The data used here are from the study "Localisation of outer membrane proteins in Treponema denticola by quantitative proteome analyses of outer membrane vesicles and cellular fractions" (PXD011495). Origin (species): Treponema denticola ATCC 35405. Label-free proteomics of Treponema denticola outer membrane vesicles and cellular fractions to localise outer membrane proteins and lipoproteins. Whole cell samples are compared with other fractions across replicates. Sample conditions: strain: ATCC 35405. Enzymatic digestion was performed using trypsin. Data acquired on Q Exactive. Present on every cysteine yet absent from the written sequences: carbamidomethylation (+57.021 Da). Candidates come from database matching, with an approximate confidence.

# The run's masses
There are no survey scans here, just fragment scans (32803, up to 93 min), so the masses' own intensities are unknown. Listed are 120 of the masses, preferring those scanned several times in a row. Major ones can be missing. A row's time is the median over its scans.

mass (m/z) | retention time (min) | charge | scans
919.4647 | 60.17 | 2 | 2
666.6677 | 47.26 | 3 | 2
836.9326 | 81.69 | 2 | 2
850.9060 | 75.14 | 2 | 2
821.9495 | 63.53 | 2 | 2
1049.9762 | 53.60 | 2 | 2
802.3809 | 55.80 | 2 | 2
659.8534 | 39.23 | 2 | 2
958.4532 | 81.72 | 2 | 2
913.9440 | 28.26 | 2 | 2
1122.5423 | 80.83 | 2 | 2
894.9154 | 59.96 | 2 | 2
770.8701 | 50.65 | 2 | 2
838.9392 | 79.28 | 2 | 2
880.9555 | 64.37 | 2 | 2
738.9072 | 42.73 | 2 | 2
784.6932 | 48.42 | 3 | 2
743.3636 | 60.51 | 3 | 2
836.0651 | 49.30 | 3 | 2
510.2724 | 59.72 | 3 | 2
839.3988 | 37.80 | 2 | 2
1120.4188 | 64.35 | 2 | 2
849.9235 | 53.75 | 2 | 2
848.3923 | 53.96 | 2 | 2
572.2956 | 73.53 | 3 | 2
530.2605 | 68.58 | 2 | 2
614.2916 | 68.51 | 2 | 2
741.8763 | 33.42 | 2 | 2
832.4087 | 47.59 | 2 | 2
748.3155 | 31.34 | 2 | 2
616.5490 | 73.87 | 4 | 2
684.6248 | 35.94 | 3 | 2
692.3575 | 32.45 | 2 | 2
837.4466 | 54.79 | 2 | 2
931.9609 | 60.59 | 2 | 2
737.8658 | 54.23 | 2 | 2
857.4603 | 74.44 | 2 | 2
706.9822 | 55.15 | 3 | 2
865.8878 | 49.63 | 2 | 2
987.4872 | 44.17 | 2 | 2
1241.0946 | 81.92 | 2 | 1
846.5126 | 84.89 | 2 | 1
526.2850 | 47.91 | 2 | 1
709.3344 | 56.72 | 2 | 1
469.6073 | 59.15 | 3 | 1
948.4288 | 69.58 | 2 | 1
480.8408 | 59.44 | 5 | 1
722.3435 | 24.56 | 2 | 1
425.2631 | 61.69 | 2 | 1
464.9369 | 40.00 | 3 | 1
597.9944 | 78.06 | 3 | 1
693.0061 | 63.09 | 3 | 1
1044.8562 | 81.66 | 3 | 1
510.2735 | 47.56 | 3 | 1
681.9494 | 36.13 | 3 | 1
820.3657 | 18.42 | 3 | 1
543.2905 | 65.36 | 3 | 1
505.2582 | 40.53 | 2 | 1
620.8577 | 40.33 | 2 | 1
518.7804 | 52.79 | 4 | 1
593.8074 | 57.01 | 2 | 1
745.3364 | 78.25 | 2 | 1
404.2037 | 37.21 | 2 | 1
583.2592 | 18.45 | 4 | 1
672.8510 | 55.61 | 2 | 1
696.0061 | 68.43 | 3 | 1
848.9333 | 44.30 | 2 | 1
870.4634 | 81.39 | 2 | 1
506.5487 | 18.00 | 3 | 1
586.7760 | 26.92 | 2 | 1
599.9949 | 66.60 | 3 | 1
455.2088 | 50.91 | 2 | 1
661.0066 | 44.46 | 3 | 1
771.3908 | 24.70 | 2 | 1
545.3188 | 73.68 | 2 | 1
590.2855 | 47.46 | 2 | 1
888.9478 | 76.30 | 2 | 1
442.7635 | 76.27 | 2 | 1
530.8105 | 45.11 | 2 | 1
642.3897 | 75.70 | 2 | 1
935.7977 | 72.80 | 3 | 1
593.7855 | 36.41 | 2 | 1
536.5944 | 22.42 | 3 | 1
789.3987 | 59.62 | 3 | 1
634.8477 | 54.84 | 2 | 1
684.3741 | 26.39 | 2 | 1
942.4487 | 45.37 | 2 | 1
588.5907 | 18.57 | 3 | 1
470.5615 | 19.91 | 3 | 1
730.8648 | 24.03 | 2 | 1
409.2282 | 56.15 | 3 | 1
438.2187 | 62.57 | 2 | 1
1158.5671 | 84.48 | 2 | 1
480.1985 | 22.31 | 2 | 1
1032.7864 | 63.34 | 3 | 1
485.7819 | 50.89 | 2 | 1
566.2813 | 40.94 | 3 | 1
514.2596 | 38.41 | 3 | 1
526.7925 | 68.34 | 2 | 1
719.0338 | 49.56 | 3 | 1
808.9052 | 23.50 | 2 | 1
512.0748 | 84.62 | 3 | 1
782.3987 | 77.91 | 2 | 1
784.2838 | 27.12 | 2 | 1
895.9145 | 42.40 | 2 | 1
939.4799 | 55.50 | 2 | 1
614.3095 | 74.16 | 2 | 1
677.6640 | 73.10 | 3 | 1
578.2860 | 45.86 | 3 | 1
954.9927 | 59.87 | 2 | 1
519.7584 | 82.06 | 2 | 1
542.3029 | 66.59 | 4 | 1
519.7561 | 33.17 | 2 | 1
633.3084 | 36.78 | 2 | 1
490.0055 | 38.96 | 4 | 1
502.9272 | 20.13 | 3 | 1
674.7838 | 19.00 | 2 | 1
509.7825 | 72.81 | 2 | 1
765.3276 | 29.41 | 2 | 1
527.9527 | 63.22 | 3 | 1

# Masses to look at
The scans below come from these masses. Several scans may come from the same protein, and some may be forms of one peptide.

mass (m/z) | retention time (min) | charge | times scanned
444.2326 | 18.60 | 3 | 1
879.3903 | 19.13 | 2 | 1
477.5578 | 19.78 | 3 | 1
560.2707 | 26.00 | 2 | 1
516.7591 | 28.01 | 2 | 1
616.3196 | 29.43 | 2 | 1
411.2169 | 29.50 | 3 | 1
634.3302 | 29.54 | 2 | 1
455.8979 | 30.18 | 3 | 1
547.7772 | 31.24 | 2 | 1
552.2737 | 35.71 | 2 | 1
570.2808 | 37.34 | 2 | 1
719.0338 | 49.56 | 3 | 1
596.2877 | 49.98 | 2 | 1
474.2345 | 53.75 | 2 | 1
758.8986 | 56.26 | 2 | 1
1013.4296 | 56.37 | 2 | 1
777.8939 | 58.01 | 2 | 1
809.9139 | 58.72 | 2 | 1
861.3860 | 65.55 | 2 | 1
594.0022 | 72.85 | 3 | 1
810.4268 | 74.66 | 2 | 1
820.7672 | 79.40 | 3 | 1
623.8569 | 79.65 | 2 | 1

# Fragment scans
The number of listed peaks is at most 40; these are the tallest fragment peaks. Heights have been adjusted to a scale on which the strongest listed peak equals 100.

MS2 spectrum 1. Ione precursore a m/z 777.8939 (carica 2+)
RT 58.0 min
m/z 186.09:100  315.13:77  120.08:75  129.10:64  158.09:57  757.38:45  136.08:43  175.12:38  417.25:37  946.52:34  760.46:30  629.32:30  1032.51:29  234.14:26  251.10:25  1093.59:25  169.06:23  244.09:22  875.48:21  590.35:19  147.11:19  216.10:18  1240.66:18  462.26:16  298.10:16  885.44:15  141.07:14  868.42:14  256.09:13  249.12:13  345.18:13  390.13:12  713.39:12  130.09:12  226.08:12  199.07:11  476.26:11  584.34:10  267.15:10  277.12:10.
Peak assignments:
147.11  y1
234.14  y2
462.26  y4
590.35  y5
760.46  y7
875.48  y8
946.52  y9
1093.59  y10
1240.66  y11
186.09  b2
315.13  b3
129.10  y1-H2O
130.09  y1-NH3
345.18  y3-H2O
169.06  b2-NH3
298.10  b3-NH3
158.09  a2
244.09  int ADG
249.12  int EF-CO
277.12  int EF
120.08  imm F
Suggested sequence: NAEFFADGLKVESK
Estimated probability: 0.99
Close rivals: -

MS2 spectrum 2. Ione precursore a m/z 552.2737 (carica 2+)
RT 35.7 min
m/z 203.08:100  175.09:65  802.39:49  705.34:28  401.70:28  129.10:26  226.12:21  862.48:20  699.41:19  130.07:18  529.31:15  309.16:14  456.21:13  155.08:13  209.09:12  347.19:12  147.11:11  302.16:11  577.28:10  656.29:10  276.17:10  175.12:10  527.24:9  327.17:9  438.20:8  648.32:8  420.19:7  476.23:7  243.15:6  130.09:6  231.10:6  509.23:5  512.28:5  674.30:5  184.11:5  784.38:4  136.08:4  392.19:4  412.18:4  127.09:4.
Peak assignments:
147.11  y1
347.19  y3
476.23  y4
577.28  y5
648.32  y6
705.34  y7
802.39  y8
401.70  y8++
203.08  b2
302.16  b3
129.10  y1-H2O
130.09  y1-NH3
784.38  y8-H2O
175.09  a2
127.09  int PG-CO
155.08  int PG
226.12  int PGA
231.10  int TE
327.17  int PGAT
456.21  int PGATE
527.24  int PGATEA
Suggested sequence: MAVPGATEAEK
Estimated probability: 0.99
Close rivals: -

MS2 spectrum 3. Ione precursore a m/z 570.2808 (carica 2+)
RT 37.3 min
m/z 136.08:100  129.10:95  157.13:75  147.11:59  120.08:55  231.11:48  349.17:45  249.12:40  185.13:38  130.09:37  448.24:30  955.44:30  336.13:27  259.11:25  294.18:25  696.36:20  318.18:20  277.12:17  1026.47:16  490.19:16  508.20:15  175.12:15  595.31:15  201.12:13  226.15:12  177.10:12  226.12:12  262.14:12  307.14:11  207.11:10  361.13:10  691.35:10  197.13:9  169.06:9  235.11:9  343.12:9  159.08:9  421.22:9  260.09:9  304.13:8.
Peak assignments:
147.11  y1
262.14  y2
349.17  y3
448.24  y4
595.31  y5
696.36  y6
955.44  y9
1026.47  y10
185.13  b2
129.10  y1-H2O
130.09  y1-NH3
157.13  a2
159.08  int AS
231.11  int TF-H2O
249.12  int TF
260.09  int SGD
361.13  int SGDT
120.08  imm F
Suggested sequence: IASGDTFVSDK
Estimated probability: 0.99
Close rivals: -

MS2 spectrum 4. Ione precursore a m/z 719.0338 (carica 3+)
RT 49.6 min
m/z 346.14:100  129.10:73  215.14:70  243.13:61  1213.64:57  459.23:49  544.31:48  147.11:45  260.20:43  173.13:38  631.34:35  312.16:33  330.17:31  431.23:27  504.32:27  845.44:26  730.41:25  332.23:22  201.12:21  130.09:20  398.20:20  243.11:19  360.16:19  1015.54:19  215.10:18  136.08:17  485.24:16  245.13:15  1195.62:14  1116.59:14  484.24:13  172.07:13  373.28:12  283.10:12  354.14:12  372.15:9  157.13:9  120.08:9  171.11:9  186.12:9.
Peak assignments:
147.11  y1
332.23  y3
544.31  y5
631.34  y6
730.41  y7
845.44  y8
1015.54  y10
1116.59  y11
1213.64  y12
243.13  b2
330.17  b3
129.10  y1-H2O
130.09  y1-NH3
1195.62  y12-H2O
312.16  b3-H2O
215.14  a2
171.11  int GL
172.07  int GN
173.13  int SI-CO
186.12  int GK
201.12  int SI
215.10  int DV
243.11  int NQ
372.15  int EAGN
398.20  int PDGK
484.24  int PTGLD
Suggested sequence: IESIEAGNQPTGLDVSPDGKK
Estimated probability: 0.99
Close rivals: -

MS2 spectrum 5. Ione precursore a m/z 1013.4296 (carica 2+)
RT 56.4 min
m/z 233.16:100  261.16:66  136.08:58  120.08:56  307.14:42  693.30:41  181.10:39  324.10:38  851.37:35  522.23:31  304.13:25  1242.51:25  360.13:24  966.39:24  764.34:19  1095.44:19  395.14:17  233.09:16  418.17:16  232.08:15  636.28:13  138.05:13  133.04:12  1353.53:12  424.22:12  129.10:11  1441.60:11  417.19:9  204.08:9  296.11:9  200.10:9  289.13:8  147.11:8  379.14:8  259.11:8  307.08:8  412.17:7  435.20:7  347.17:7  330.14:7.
Peak assignments:
147.11  y1
307.14  y2
435.20  y3
522.23  y4
636.28  y5
693.30  y6
764.34  y7
851.37  y8
966.39  y9
1095.44  y10
1242.51  y11
1441.60  y13
261.16  b2
424.22  b3
129.10  y1-H2O
289.13  y2-H2O
417.19  y3-H2O
418.17  y3-NH3
1353.53  y12-NH3
233.16  a2
200.10  int AQ
204.08  int CA-CO
232.08  int CA
296.11  int YC-CO
324.10  int YC
330.14  int NSQ
347.17  int AQF
360.13  int CAQ
395.14  int YCA
120.08  imm F
133.04  imm C(cam)
136.08  imm Y
Suggested sequence: FIYCAQFEDSAGNSQCK with an M+1 precursor
Estimated probability: 0.99
Close rivals: -

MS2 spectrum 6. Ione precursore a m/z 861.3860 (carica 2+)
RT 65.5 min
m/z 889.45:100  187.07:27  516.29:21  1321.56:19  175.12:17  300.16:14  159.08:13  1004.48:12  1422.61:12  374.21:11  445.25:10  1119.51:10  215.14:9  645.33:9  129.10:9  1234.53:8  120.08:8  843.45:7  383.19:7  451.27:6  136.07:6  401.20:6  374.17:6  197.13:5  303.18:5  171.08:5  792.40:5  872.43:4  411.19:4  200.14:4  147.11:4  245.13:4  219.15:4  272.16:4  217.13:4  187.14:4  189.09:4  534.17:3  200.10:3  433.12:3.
Peak assignments:
175.12  y1
303.18  y2
374.21  y3
445.25  y4
516.29  y5
645.33  y6
792.40  y7
889.45  y8
1004.48  y9
1119.51  y10
1234.53  y11
1321.56  y12
1422.61  y13
187.07  b2
300.16  b3
401.20  b4
872.43  y8-NH3
383.19  b4-H2O
159.08  a2
272.16  a3
171.08  int TS-H2O
187.14  int LT-CO
189.09  int TS
197.13  int LT-H2O
200.10  int AQ
215.14  int LT
217.13  int PF-CO
245.13  int PF
374.17  int PFE
433.12  int SDDD
120.08  imm F
Suggested sequence: DALTSDDDPFEAAAQR
Estimated probability: 0.99
Close rivals: -

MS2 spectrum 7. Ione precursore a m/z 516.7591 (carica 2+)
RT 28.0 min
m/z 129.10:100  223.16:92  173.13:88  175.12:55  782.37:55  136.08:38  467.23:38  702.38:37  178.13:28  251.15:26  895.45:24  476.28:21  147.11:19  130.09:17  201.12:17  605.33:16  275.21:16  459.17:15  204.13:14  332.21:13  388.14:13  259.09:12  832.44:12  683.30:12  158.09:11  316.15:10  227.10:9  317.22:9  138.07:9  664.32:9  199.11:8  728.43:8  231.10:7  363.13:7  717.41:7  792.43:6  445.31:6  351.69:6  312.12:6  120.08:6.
Peak assignments:
175.12  y1
467.23  y3
683.30  y5
782.37  y6
895.45  y7
251.15  b2
158.09  y1-NH3
332.21  b3-H2O
223.16  a2
173.13  int VT-CO
201.12  int VT
316.15  int VTD
136.08  imm Y
Suggested sequence: HIVTDYER
Estimated probability: 0.99
Close rivals: -

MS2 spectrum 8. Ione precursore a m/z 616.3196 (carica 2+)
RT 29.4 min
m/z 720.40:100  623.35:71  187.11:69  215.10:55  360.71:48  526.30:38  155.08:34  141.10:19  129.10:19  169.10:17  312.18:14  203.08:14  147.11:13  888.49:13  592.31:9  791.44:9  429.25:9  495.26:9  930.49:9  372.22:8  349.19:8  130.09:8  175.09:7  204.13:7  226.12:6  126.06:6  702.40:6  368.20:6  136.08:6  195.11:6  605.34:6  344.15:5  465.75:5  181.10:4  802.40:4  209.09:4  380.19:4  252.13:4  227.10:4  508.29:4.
Compared with scan 2, the neutral mass is about 128.09 Da heavier. Recurring here: scan 2's b2 and y1. Shifted by that mass, divided by the ion's charge: scan 2's y8 to 930.49 (y9 here), y8++ to 465.75 (y9++ here).
Peak assignments:
147.11  y1
930.49  y9
465.75  y9++
203.08  b2
129.10  y1-H2O
130.09  y1-NH3
380.19  y7-NH3++
175.09  a2
Suggested sequence: MAVPGATEAEKK
Estimated probability: 0.90
Close rivals: -

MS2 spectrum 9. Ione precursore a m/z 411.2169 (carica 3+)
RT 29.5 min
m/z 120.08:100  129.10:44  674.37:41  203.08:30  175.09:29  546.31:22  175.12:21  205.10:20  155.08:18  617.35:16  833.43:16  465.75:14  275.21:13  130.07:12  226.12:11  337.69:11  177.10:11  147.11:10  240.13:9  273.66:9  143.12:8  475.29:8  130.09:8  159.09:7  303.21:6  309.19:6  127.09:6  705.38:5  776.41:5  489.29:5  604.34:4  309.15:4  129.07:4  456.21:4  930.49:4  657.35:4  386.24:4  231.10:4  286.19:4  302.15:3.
Same neutral mass as scan 8, in a different charge state and at about the same time. Recurring here: that scan's b2, y1, y9 and y9++.
Peak assignments:
147.11  y1
275.21  y2
475.29  y4
604.34  y5
705.38  y6
776.41  y7
833.43  y8
930.49  y9
465.75  y9++
203.08  b2
302.15  b3
129.10  y1-H2O
130.09  y1-NH3
386.24  y3-H2O
175.09  a2
226.12  int PGA
456.21  int PGATE
Suggested sequence: MAVPGATEAEKK
Estimated probability: 0.99
Close rivals: -

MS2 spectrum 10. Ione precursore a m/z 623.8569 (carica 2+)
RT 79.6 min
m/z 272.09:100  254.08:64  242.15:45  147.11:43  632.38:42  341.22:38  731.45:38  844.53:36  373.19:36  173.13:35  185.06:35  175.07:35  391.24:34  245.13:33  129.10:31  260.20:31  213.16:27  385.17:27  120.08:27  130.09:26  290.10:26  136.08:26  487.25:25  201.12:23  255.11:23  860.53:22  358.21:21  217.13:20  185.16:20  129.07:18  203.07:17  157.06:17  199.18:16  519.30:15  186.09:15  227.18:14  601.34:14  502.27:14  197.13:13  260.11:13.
Peak assignments:
147.11  y1
260.20  y2
391.24  y3
519.30  y4
632.38  y5
731.45  y6
844.53  y7
203.07  b2
290.10  b3
129.10  y1-H2O
130.09  y1-NH3
502.27  y4-NH3
185.06  b2-H2O
272.09  b3-H2O
385.17  b4-H2O
175.07  a2
173.13  int SL-CO
185.16  int LV-CO
199.18  int LL-CO
201.12  int SL
213.16  int LV
227.18  int LL
242.15  int LQ
260.11  int QM
341.22  int VLQ
373.19  int LQM
Suggested sequence: DSSLLVLQMLK
Estimated probability: 0.99
Close rivals: -

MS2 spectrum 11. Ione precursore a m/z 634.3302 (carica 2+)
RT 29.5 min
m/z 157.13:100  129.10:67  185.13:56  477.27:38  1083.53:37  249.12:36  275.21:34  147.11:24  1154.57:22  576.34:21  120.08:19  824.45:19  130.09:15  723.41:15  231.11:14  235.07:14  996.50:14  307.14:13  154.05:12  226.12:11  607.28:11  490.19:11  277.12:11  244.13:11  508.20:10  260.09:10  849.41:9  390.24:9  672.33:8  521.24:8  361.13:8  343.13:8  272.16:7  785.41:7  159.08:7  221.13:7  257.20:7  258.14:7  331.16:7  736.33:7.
Compared with scan 3, this peptide measures about 128.10 Da heavier. The peaks in common include that scan's b2 and y1. Shifted by that mass: that scan's y2 to 390.24 (y3 here), y3 to 477.27 (y4 here), y4 to 576.34 (y5 here), y5 to 723.41 (y6 here), y6 to 824.45 (y7 here).
Peak assignments:
147.11  y1
275.21  y2
390.24  y3
477.27  y4
576.34  y5
723.41  y6
824.45  y7
996.50  y9
1083.53  y10
1154.57  y11
185.13  b2
272.16  b3
129.10  y1-H2O
130.09  y1-NH3
257.20  y2-H2O
157.13  a2
159.08  int AS
221.13  int TF-CO
231.11  int TF-H2O
244.13  int DK
249.12  int TF
260.09  int SGD
331.16  int SDK
361.13  int SGDT
120.08  imm F
Suggested sequence: IASGDTFVSDKK
Estimated probability: 0.99
Close rivals: -

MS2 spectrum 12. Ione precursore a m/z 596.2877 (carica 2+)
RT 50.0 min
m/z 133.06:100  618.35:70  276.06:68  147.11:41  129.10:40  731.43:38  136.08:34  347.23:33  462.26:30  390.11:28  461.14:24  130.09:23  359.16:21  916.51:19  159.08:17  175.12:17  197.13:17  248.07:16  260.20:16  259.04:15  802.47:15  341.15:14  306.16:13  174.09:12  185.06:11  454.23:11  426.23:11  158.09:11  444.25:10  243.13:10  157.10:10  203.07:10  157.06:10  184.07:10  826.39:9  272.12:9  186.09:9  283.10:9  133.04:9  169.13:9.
Peak assignments:
147.11  y1
260.20  y2
347.23  y3
462.26  y4
618.35  y6
731.43  y7
802.47  y8
916.51  y9
276.06  b2
390.11  b3
461.14  b4
129.10  y1-H2O
130.09  y1-NH3
444.25  y4-H2O
248.07  a2
157.10  int GV
158.09  int NA-CO
185.06  int DS-H2O
186.09  int NA
203.07  int DS
272.12  int GVD
359.16  int GVDS
133.04  imm C(cam)
Suggested sequence: DCNALGVDSIK
Estimated probability: 0.99
Close rivals: -

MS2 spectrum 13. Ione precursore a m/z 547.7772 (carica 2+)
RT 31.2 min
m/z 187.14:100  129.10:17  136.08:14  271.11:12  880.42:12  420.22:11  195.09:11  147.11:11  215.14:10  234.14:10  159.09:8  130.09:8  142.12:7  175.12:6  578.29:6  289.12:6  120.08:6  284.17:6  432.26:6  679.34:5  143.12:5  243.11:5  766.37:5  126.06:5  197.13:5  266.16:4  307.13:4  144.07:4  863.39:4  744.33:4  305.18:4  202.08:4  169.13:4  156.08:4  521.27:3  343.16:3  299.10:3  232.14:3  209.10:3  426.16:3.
Peak assignments:
147.11  y1
234.14  y2
420.22  y3
521.27  y4
578.29  y5
679.34  y6
766.37  y7
880.42  y8
215.14  b2
129.10  y1-H2O
130.09  y1-NH3
863.39  y8-NH3
197.13  b2-H2O
187.14  a2
202.08  int NS
159.09  imm W
Suggested sequence: TINSTGTWSK
Estimated probability: 0.99
Close rivals: -

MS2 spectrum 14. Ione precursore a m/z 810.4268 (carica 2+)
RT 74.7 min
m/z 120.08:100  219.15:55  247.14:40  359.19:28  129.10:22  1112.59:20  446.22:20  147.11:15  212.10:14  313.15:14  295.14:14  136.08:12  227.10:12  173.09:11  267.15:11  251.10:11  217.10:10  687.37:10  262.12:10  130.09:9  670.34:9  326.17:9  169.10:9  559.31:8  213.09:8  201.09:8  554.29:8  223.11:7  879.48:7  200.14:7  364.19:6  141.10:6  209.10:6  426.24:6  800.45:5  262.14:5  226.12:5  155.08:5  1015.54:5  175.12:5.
Peak assignments:
147.11  y1
262.14  y2
359.19  y3
446.22  y4
559.31  y5
687.37  y6
800.45  y7
1015.54  y9
1112.59  y10
247.14  b2
129.10  y1-H2O
130.09  y1-NH3
670.34  y6-NH3
219.15  a2
212.10  int NP
213.09  int PD
262.12  int FN
295.14  int PNT-H2O
313.15  int PNT
426.24  int PNTI
554.29  int PNTIQ
120.08  imm F
Suggested sequence: VFFNPNTIQLSPDK
Estimated probability: 0.99
Close rivals: -

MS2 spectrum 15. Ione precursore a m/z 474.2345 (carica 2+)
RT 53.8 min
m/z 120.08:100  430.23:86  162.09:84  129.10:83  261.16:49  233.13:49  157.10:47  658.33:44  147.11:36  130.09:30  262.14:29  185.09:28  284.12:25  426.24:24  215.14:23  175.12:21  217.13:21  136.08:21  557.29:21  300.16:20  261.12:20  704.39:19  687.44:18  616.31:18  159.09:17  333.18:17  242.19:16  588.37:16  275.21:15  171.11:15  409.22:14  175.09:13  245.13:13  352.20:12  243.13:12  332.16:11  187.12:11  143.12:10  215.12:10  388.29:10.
Peak assignments:
147.11  y1
262.14  y2
333.18  y3
430.23  y4
616.31  y5
185.09  b2
332.16  b3
129.10  y1-H2O
130.09  y1-NH3
157.10  a2
284.12  int PAD
120.08  imm F
159.09  imm W
Suggested sequence: SPFWPADK
Estimated probability: 0.99
Close rivals: -

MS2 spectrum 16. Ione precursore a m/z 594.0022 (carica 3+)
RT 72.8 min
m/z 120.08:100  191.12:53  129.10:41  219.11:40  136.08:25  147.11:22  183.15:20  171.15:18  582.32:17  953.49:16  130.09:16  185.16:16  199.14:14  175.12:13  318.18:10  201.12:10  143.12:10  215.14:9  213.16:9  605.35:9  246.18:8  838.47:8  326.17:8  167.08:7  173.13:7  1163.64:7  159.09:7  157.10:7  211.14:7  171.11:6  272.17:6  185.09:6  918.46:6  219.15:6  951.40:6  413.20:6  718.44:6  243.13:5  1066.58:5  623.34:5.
Peak assignments:
147.11  y1
246.18  y2
173.13  y3++
623.34  y5
838.47  y7
953.49  y8
1066.58  y9
1163.64  y10
582.32  y10++
219.11  b2
318.18  b3
129.10  y1-H2O
130.09  y1-NH3
191.12  a2
157.10  int SP-CO
167.08  int SP-H2O
171.15  int VV-CO
183.15  int PI-CO
185.09  int SP
185.16  int VL-CO
199.14  int VV
201.12  int LS
211.14  int PI
213.16  int VL
326.17  int PID
413.20  int SPID
120.08  imm F
136.08  imm Y
Suggested sequence: AFVVLSPIDSKYDVVK
Estimated probability: 0.99
Close rivals: -

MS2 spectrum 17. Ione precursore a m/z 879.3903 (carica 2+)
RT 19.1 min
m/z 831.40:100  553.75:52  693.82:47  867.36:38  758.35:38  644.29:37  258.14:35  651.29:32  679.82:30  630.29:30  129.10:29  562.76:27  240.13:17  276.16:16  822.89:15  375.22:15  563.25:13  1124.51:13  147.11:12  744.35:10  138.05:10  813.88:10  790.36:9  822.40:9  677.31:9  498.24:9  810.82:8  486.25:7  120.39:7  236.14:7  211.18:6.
Peak assignments: none made
Suggested sequence: none found

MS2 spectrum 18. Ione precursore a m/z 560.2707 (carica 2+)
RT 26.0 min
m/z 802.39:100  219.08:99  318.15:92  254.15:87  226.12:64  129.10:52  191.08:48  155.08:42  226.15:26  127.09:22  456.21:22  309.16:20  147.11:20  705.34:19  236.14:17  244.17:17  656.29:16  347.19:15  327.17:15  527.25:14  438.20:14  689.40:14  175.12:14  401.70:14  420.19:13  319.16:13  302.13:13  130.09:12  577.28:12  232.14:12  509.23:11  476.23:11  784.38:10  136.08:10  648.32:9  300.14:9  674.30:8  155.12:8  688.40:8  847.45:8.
Relative to scan 2, this peptide measures about 15.99 Da heavier. Shared peaks include that scan's y1, y3, y4, y5, y6, y7, y8 and y8++. Moved by the same mass: that scan's b2 to 219.08, b3 to 318.15.
Peak assignments:
147.11  y1
347.19  y3
476.23  y4
577.28  y5
648.32  y6
705.34  y7
802.39  y8
401.70  y8++
219.08  b2
318.15  b3
129.10  y1-H2O
130.09  y1-NH3
784.38  y8-H2O
155.08  b2-CH4SO
254.15  b3-CH4SO
300.14  b3-H2O
191.08  a2
226.12  int PGA
302.13  int ATE
327.17  int PGAT
456.21  int PGATE
527.25  int PGATEA
Suggested sequence: M(ox)AVPGATEAEK
Estimated probability: 0.99
Close rivals: -

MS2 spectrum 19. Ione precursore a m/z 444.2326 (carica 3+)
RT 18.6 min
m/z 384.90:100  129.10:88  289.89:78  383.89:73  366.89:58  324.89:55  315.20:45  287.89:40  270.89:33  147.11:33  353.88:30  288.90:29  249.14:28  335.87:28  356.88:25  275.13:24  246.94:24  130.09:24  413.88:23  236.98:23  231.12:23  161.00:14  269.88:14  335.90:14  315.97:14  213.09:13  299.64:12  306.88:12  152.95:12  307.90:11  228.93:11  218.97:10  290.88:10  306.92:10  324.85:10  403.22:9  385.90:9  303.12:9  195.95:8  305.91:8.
Peak assignments: none made
Suggested sequence: unknown

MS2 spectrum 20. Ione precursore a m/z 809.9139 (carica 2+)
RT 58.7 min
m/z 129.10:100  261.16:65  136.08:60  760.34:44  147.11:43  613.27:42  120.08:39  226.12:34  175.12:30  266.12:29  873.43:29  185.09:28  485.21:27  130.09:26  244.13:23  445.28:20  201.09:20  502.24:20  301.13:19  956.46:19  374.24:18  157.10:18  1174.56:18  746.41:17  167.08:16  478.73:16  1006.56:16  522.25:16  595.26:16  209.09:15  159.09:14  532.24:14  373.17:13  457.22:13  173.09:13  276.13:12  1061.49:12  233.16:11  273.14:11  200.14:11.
Peak assignments:
147.11  y1
261.16  y2
374.24  y3
445.28  y4
746.41  y7
1006.56  y9
185.09  b2
485.21  b4
613.27  b5
760.34  b6
873.43  b7
1174.56  b10
129.10  y1-H2O
130.09  y1-NH3
244.13  y2-NH3
167.08  b2-H2O
595.26  b5-H2O
956.46  b8-H2O
478.73  b8-H2O++
157.10  a2
457.22  a4
173.09  int TA
201.09  int AE
266.12  int HQ
273.14  int YH-CO
276.13  int QF
301.13  int YH
373.17  int TAEA
120.08  imm F
136.08  imm Y
Suggested sequence: (ac)-AAYHQFITAEALNK
Estimated probability: 0.85
Close rivals: other 0.15

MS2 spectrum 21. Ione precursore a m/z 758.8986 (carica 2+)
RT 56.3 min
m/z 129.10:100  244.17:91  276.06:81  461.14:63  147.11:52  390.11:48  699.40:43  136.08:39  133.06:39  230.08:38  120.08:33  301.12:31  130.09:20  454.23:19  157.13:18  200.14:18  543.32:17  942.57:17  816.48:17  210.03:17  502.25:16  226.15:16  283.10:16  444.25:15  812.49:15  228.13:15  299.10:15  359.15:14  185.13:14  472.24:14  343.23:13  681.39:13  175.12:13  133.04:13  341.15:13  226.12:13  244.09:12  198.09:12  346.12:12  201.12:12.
Peak assignments:
147.11  y1
244.17  y2
343.23  y3
942.57  y9
276.06  b2
390.11  b3
461.14  b4
129.10  y1-H2O
130.09  y1-NH3
226.15  y2-H2O
346.12  int CNA
359.15  int GVDS
444.25  int DSIK
133.04  imm C(cam)
Suggested sequence: DCNALGVDSIKVPK with an M+1 precursor
Estimated probability: 0.99
Close rivals: -

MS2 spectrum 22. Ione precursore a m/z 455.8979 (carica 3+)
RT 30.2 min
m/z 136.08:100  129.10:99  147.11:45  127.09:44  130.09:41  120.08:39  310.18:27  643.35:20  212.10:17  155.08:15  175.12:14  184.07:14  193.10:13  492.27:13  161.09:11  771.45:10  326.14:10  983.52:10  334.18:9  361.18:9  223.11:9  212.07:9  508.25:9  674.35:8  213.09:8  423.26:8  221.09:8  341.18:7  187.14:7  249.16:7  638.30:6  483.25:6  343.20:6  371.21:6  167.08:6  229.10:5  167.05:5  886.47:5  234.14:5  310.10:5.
Peak assignments:
147.11  y1
310.18  y2
423.26  y3
643.35  y5
771.45  y6
886.47  y7
983.52  y8
492.27  y8++
155.08  b2
129.10  y1-H2O
130.09  y1-NH3
483.25  y8-H2O++
127.09  a2
193.10  int GY-CO
212.10  int PN
213.09  int PD
221.09  int GY
229.10  int NN
326.14  int PNN
334.18  int GYL
341.18  int PDK
674.35  int PDKGYL
136.08  imm Y
Suggested sequence: GPNNPDKGYLYK
Estimated probability: 0.99
Close rivals: -

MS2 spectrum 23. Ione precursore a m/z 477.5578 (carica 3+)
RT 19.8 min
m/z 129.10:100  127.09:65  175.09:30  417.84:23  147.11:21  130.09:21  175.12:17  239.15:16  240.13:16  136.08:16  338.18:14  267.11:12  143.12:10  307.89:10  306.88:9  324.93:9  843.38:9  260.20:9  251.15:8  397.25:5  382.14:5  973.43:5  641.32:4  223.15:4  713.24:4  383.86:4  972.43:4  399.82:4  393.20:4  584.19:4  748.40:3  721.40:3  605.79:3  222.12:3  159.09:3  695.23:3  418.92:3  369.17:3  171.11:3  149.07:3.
Peak assignments:
147.11  y1
260.20  y2
397.25  y3
641.32  y5
843.38  y7
972.43  y8
129.10  y1-H2O
130.09  y1-NH3
605.79  y10-H2O++
175.09  a2
382.14  int DEH
973.43  y8 isotope
Suggested sequence: AMQKESDDEHIK
Estimated probability: 0.98
Close rivals: -

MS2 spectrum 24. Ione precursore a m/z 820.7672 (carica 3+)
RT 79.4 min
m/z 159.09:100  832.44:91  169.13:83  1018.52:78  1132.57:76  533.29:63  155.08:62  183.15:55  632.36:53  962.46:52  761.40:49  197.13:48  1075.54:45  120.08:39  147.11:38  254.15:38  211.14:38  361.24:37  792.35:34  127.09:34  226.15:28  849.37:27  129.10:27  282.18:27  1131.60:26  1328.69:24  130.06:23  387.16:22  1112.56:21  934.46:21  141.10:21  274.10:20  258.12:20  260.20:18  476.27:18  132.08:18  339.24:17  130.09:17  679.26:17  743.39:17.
Peak assignments: none made
Suggested sequence: unknown

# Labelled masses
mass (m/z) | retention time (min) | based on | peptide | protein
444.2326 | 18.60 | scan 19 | not assigned | -
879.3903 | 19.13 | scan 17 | not assigned | -
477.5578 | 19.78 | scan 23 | AMQKESDDEHIK | adenosylhomocysteine nucleosidase (Q73RI3)
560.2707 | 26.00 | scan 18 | M(ox)AVPGATEAEK | Conserved domain protein (Q73J39)
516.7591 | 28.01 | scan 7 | HIVTDYER | 40-residue YVTN family beta-propeller (Q73NC8)
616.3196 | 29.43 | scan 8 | MAVPGATEAEKK | Conserved domain protein (Q73J39)
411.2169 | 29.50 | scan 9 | MAVPGATEAEKK | Conserved domain protein (Q73J39)
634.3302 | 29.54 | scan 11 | IASGDTFVSDKK | adenosylhomocysteine nucleosidase (Q73RI3)
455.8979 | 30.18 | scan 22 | GPNNPDKGYLYK | 40-residue YVTN family beta-propeller (Q73NC8)
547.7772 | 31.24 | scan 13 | TINSTGTWSK | 40-residue YVTN family beta-propeller (Q73NC8)
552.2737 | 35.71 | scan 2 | MAVPGATEAEK | Conserved domain protein (Q73J39)
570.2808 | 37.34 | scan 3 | IASGDTFVSDK | adenosylhomocysteine nucleosidase (Q73RI3)
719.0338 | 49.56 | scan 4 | IESIEAGNQPTGLDVSPDGKK | 40-residue YVTN family beta-propeller (Q73NC8)
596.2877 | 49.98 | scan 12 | DCNALGVDSIK | Conserved domain protein (Q73J39)
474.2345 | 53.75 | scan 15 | SPFWPADK | adenosylhomocysteine nucleosidase (Q73RI3)
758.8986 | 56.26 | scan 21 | DCNALGVDSIKVPK with an M+1 precursor | Conserved domain protein (Q73J39)
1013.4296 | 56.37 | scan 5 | FIYCAQFEDSAGNSQCK with an M+1 precursor | 40-residue YVTN family beta-propeller (Q73NC8)
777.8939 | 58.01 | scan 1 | NAEFFADGLKVESK | 40-residue YVTN family beta-propeller (Q73NC8)
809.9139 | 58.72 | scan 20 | (ac)-AAYHQFITAEALNK | Conserved domain protein (Q73J39)
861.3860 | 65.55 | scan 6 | DALTSDDDPFEAAAQR | DnaJ domain protein (Q73P38)
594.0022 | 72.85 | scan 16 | AFVVLSPIDSKYDVVK | 40-residue YVTN family beta-propeller (Q73NC8)
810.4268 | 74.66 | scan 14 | VFFNPNTIQLSPDK | 40-residue YVTN family beta-propeller (Q73NC8)
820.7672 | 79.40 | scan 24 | not assigned | -
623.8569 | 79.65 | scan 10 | DSSLLVLQMLK | adenosylhomocysteine nucleosidase (Q73RI3)

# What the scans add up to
- Scans 1, 4, 5, 7, 13, 14, 16 and 22: 8 peptides of 40-residue YVTN family beta-propeller (TDE_1227, Q73NC8). These scans cover residues 54-67, 111-126, 215-224, 276-292, 315-322, 351-364, 373-384 and 402-422 of its 444 residues.
- Scans 2, 8, 9, 12, 18, 20 and 21: 5 peptides of Conserved domain protein (TDE_2737, Q73J39). These scans cover residues 196-235 of its 246 residues.
- Scans 3, 10, 11, 15 and 23: 5 peptides of adenosylhomocysteine nucleosidase (TDE_0105, Q73RI3). These scans cover residues 116-123, 135-146, 155-166 and 228-238 of its 240 residues.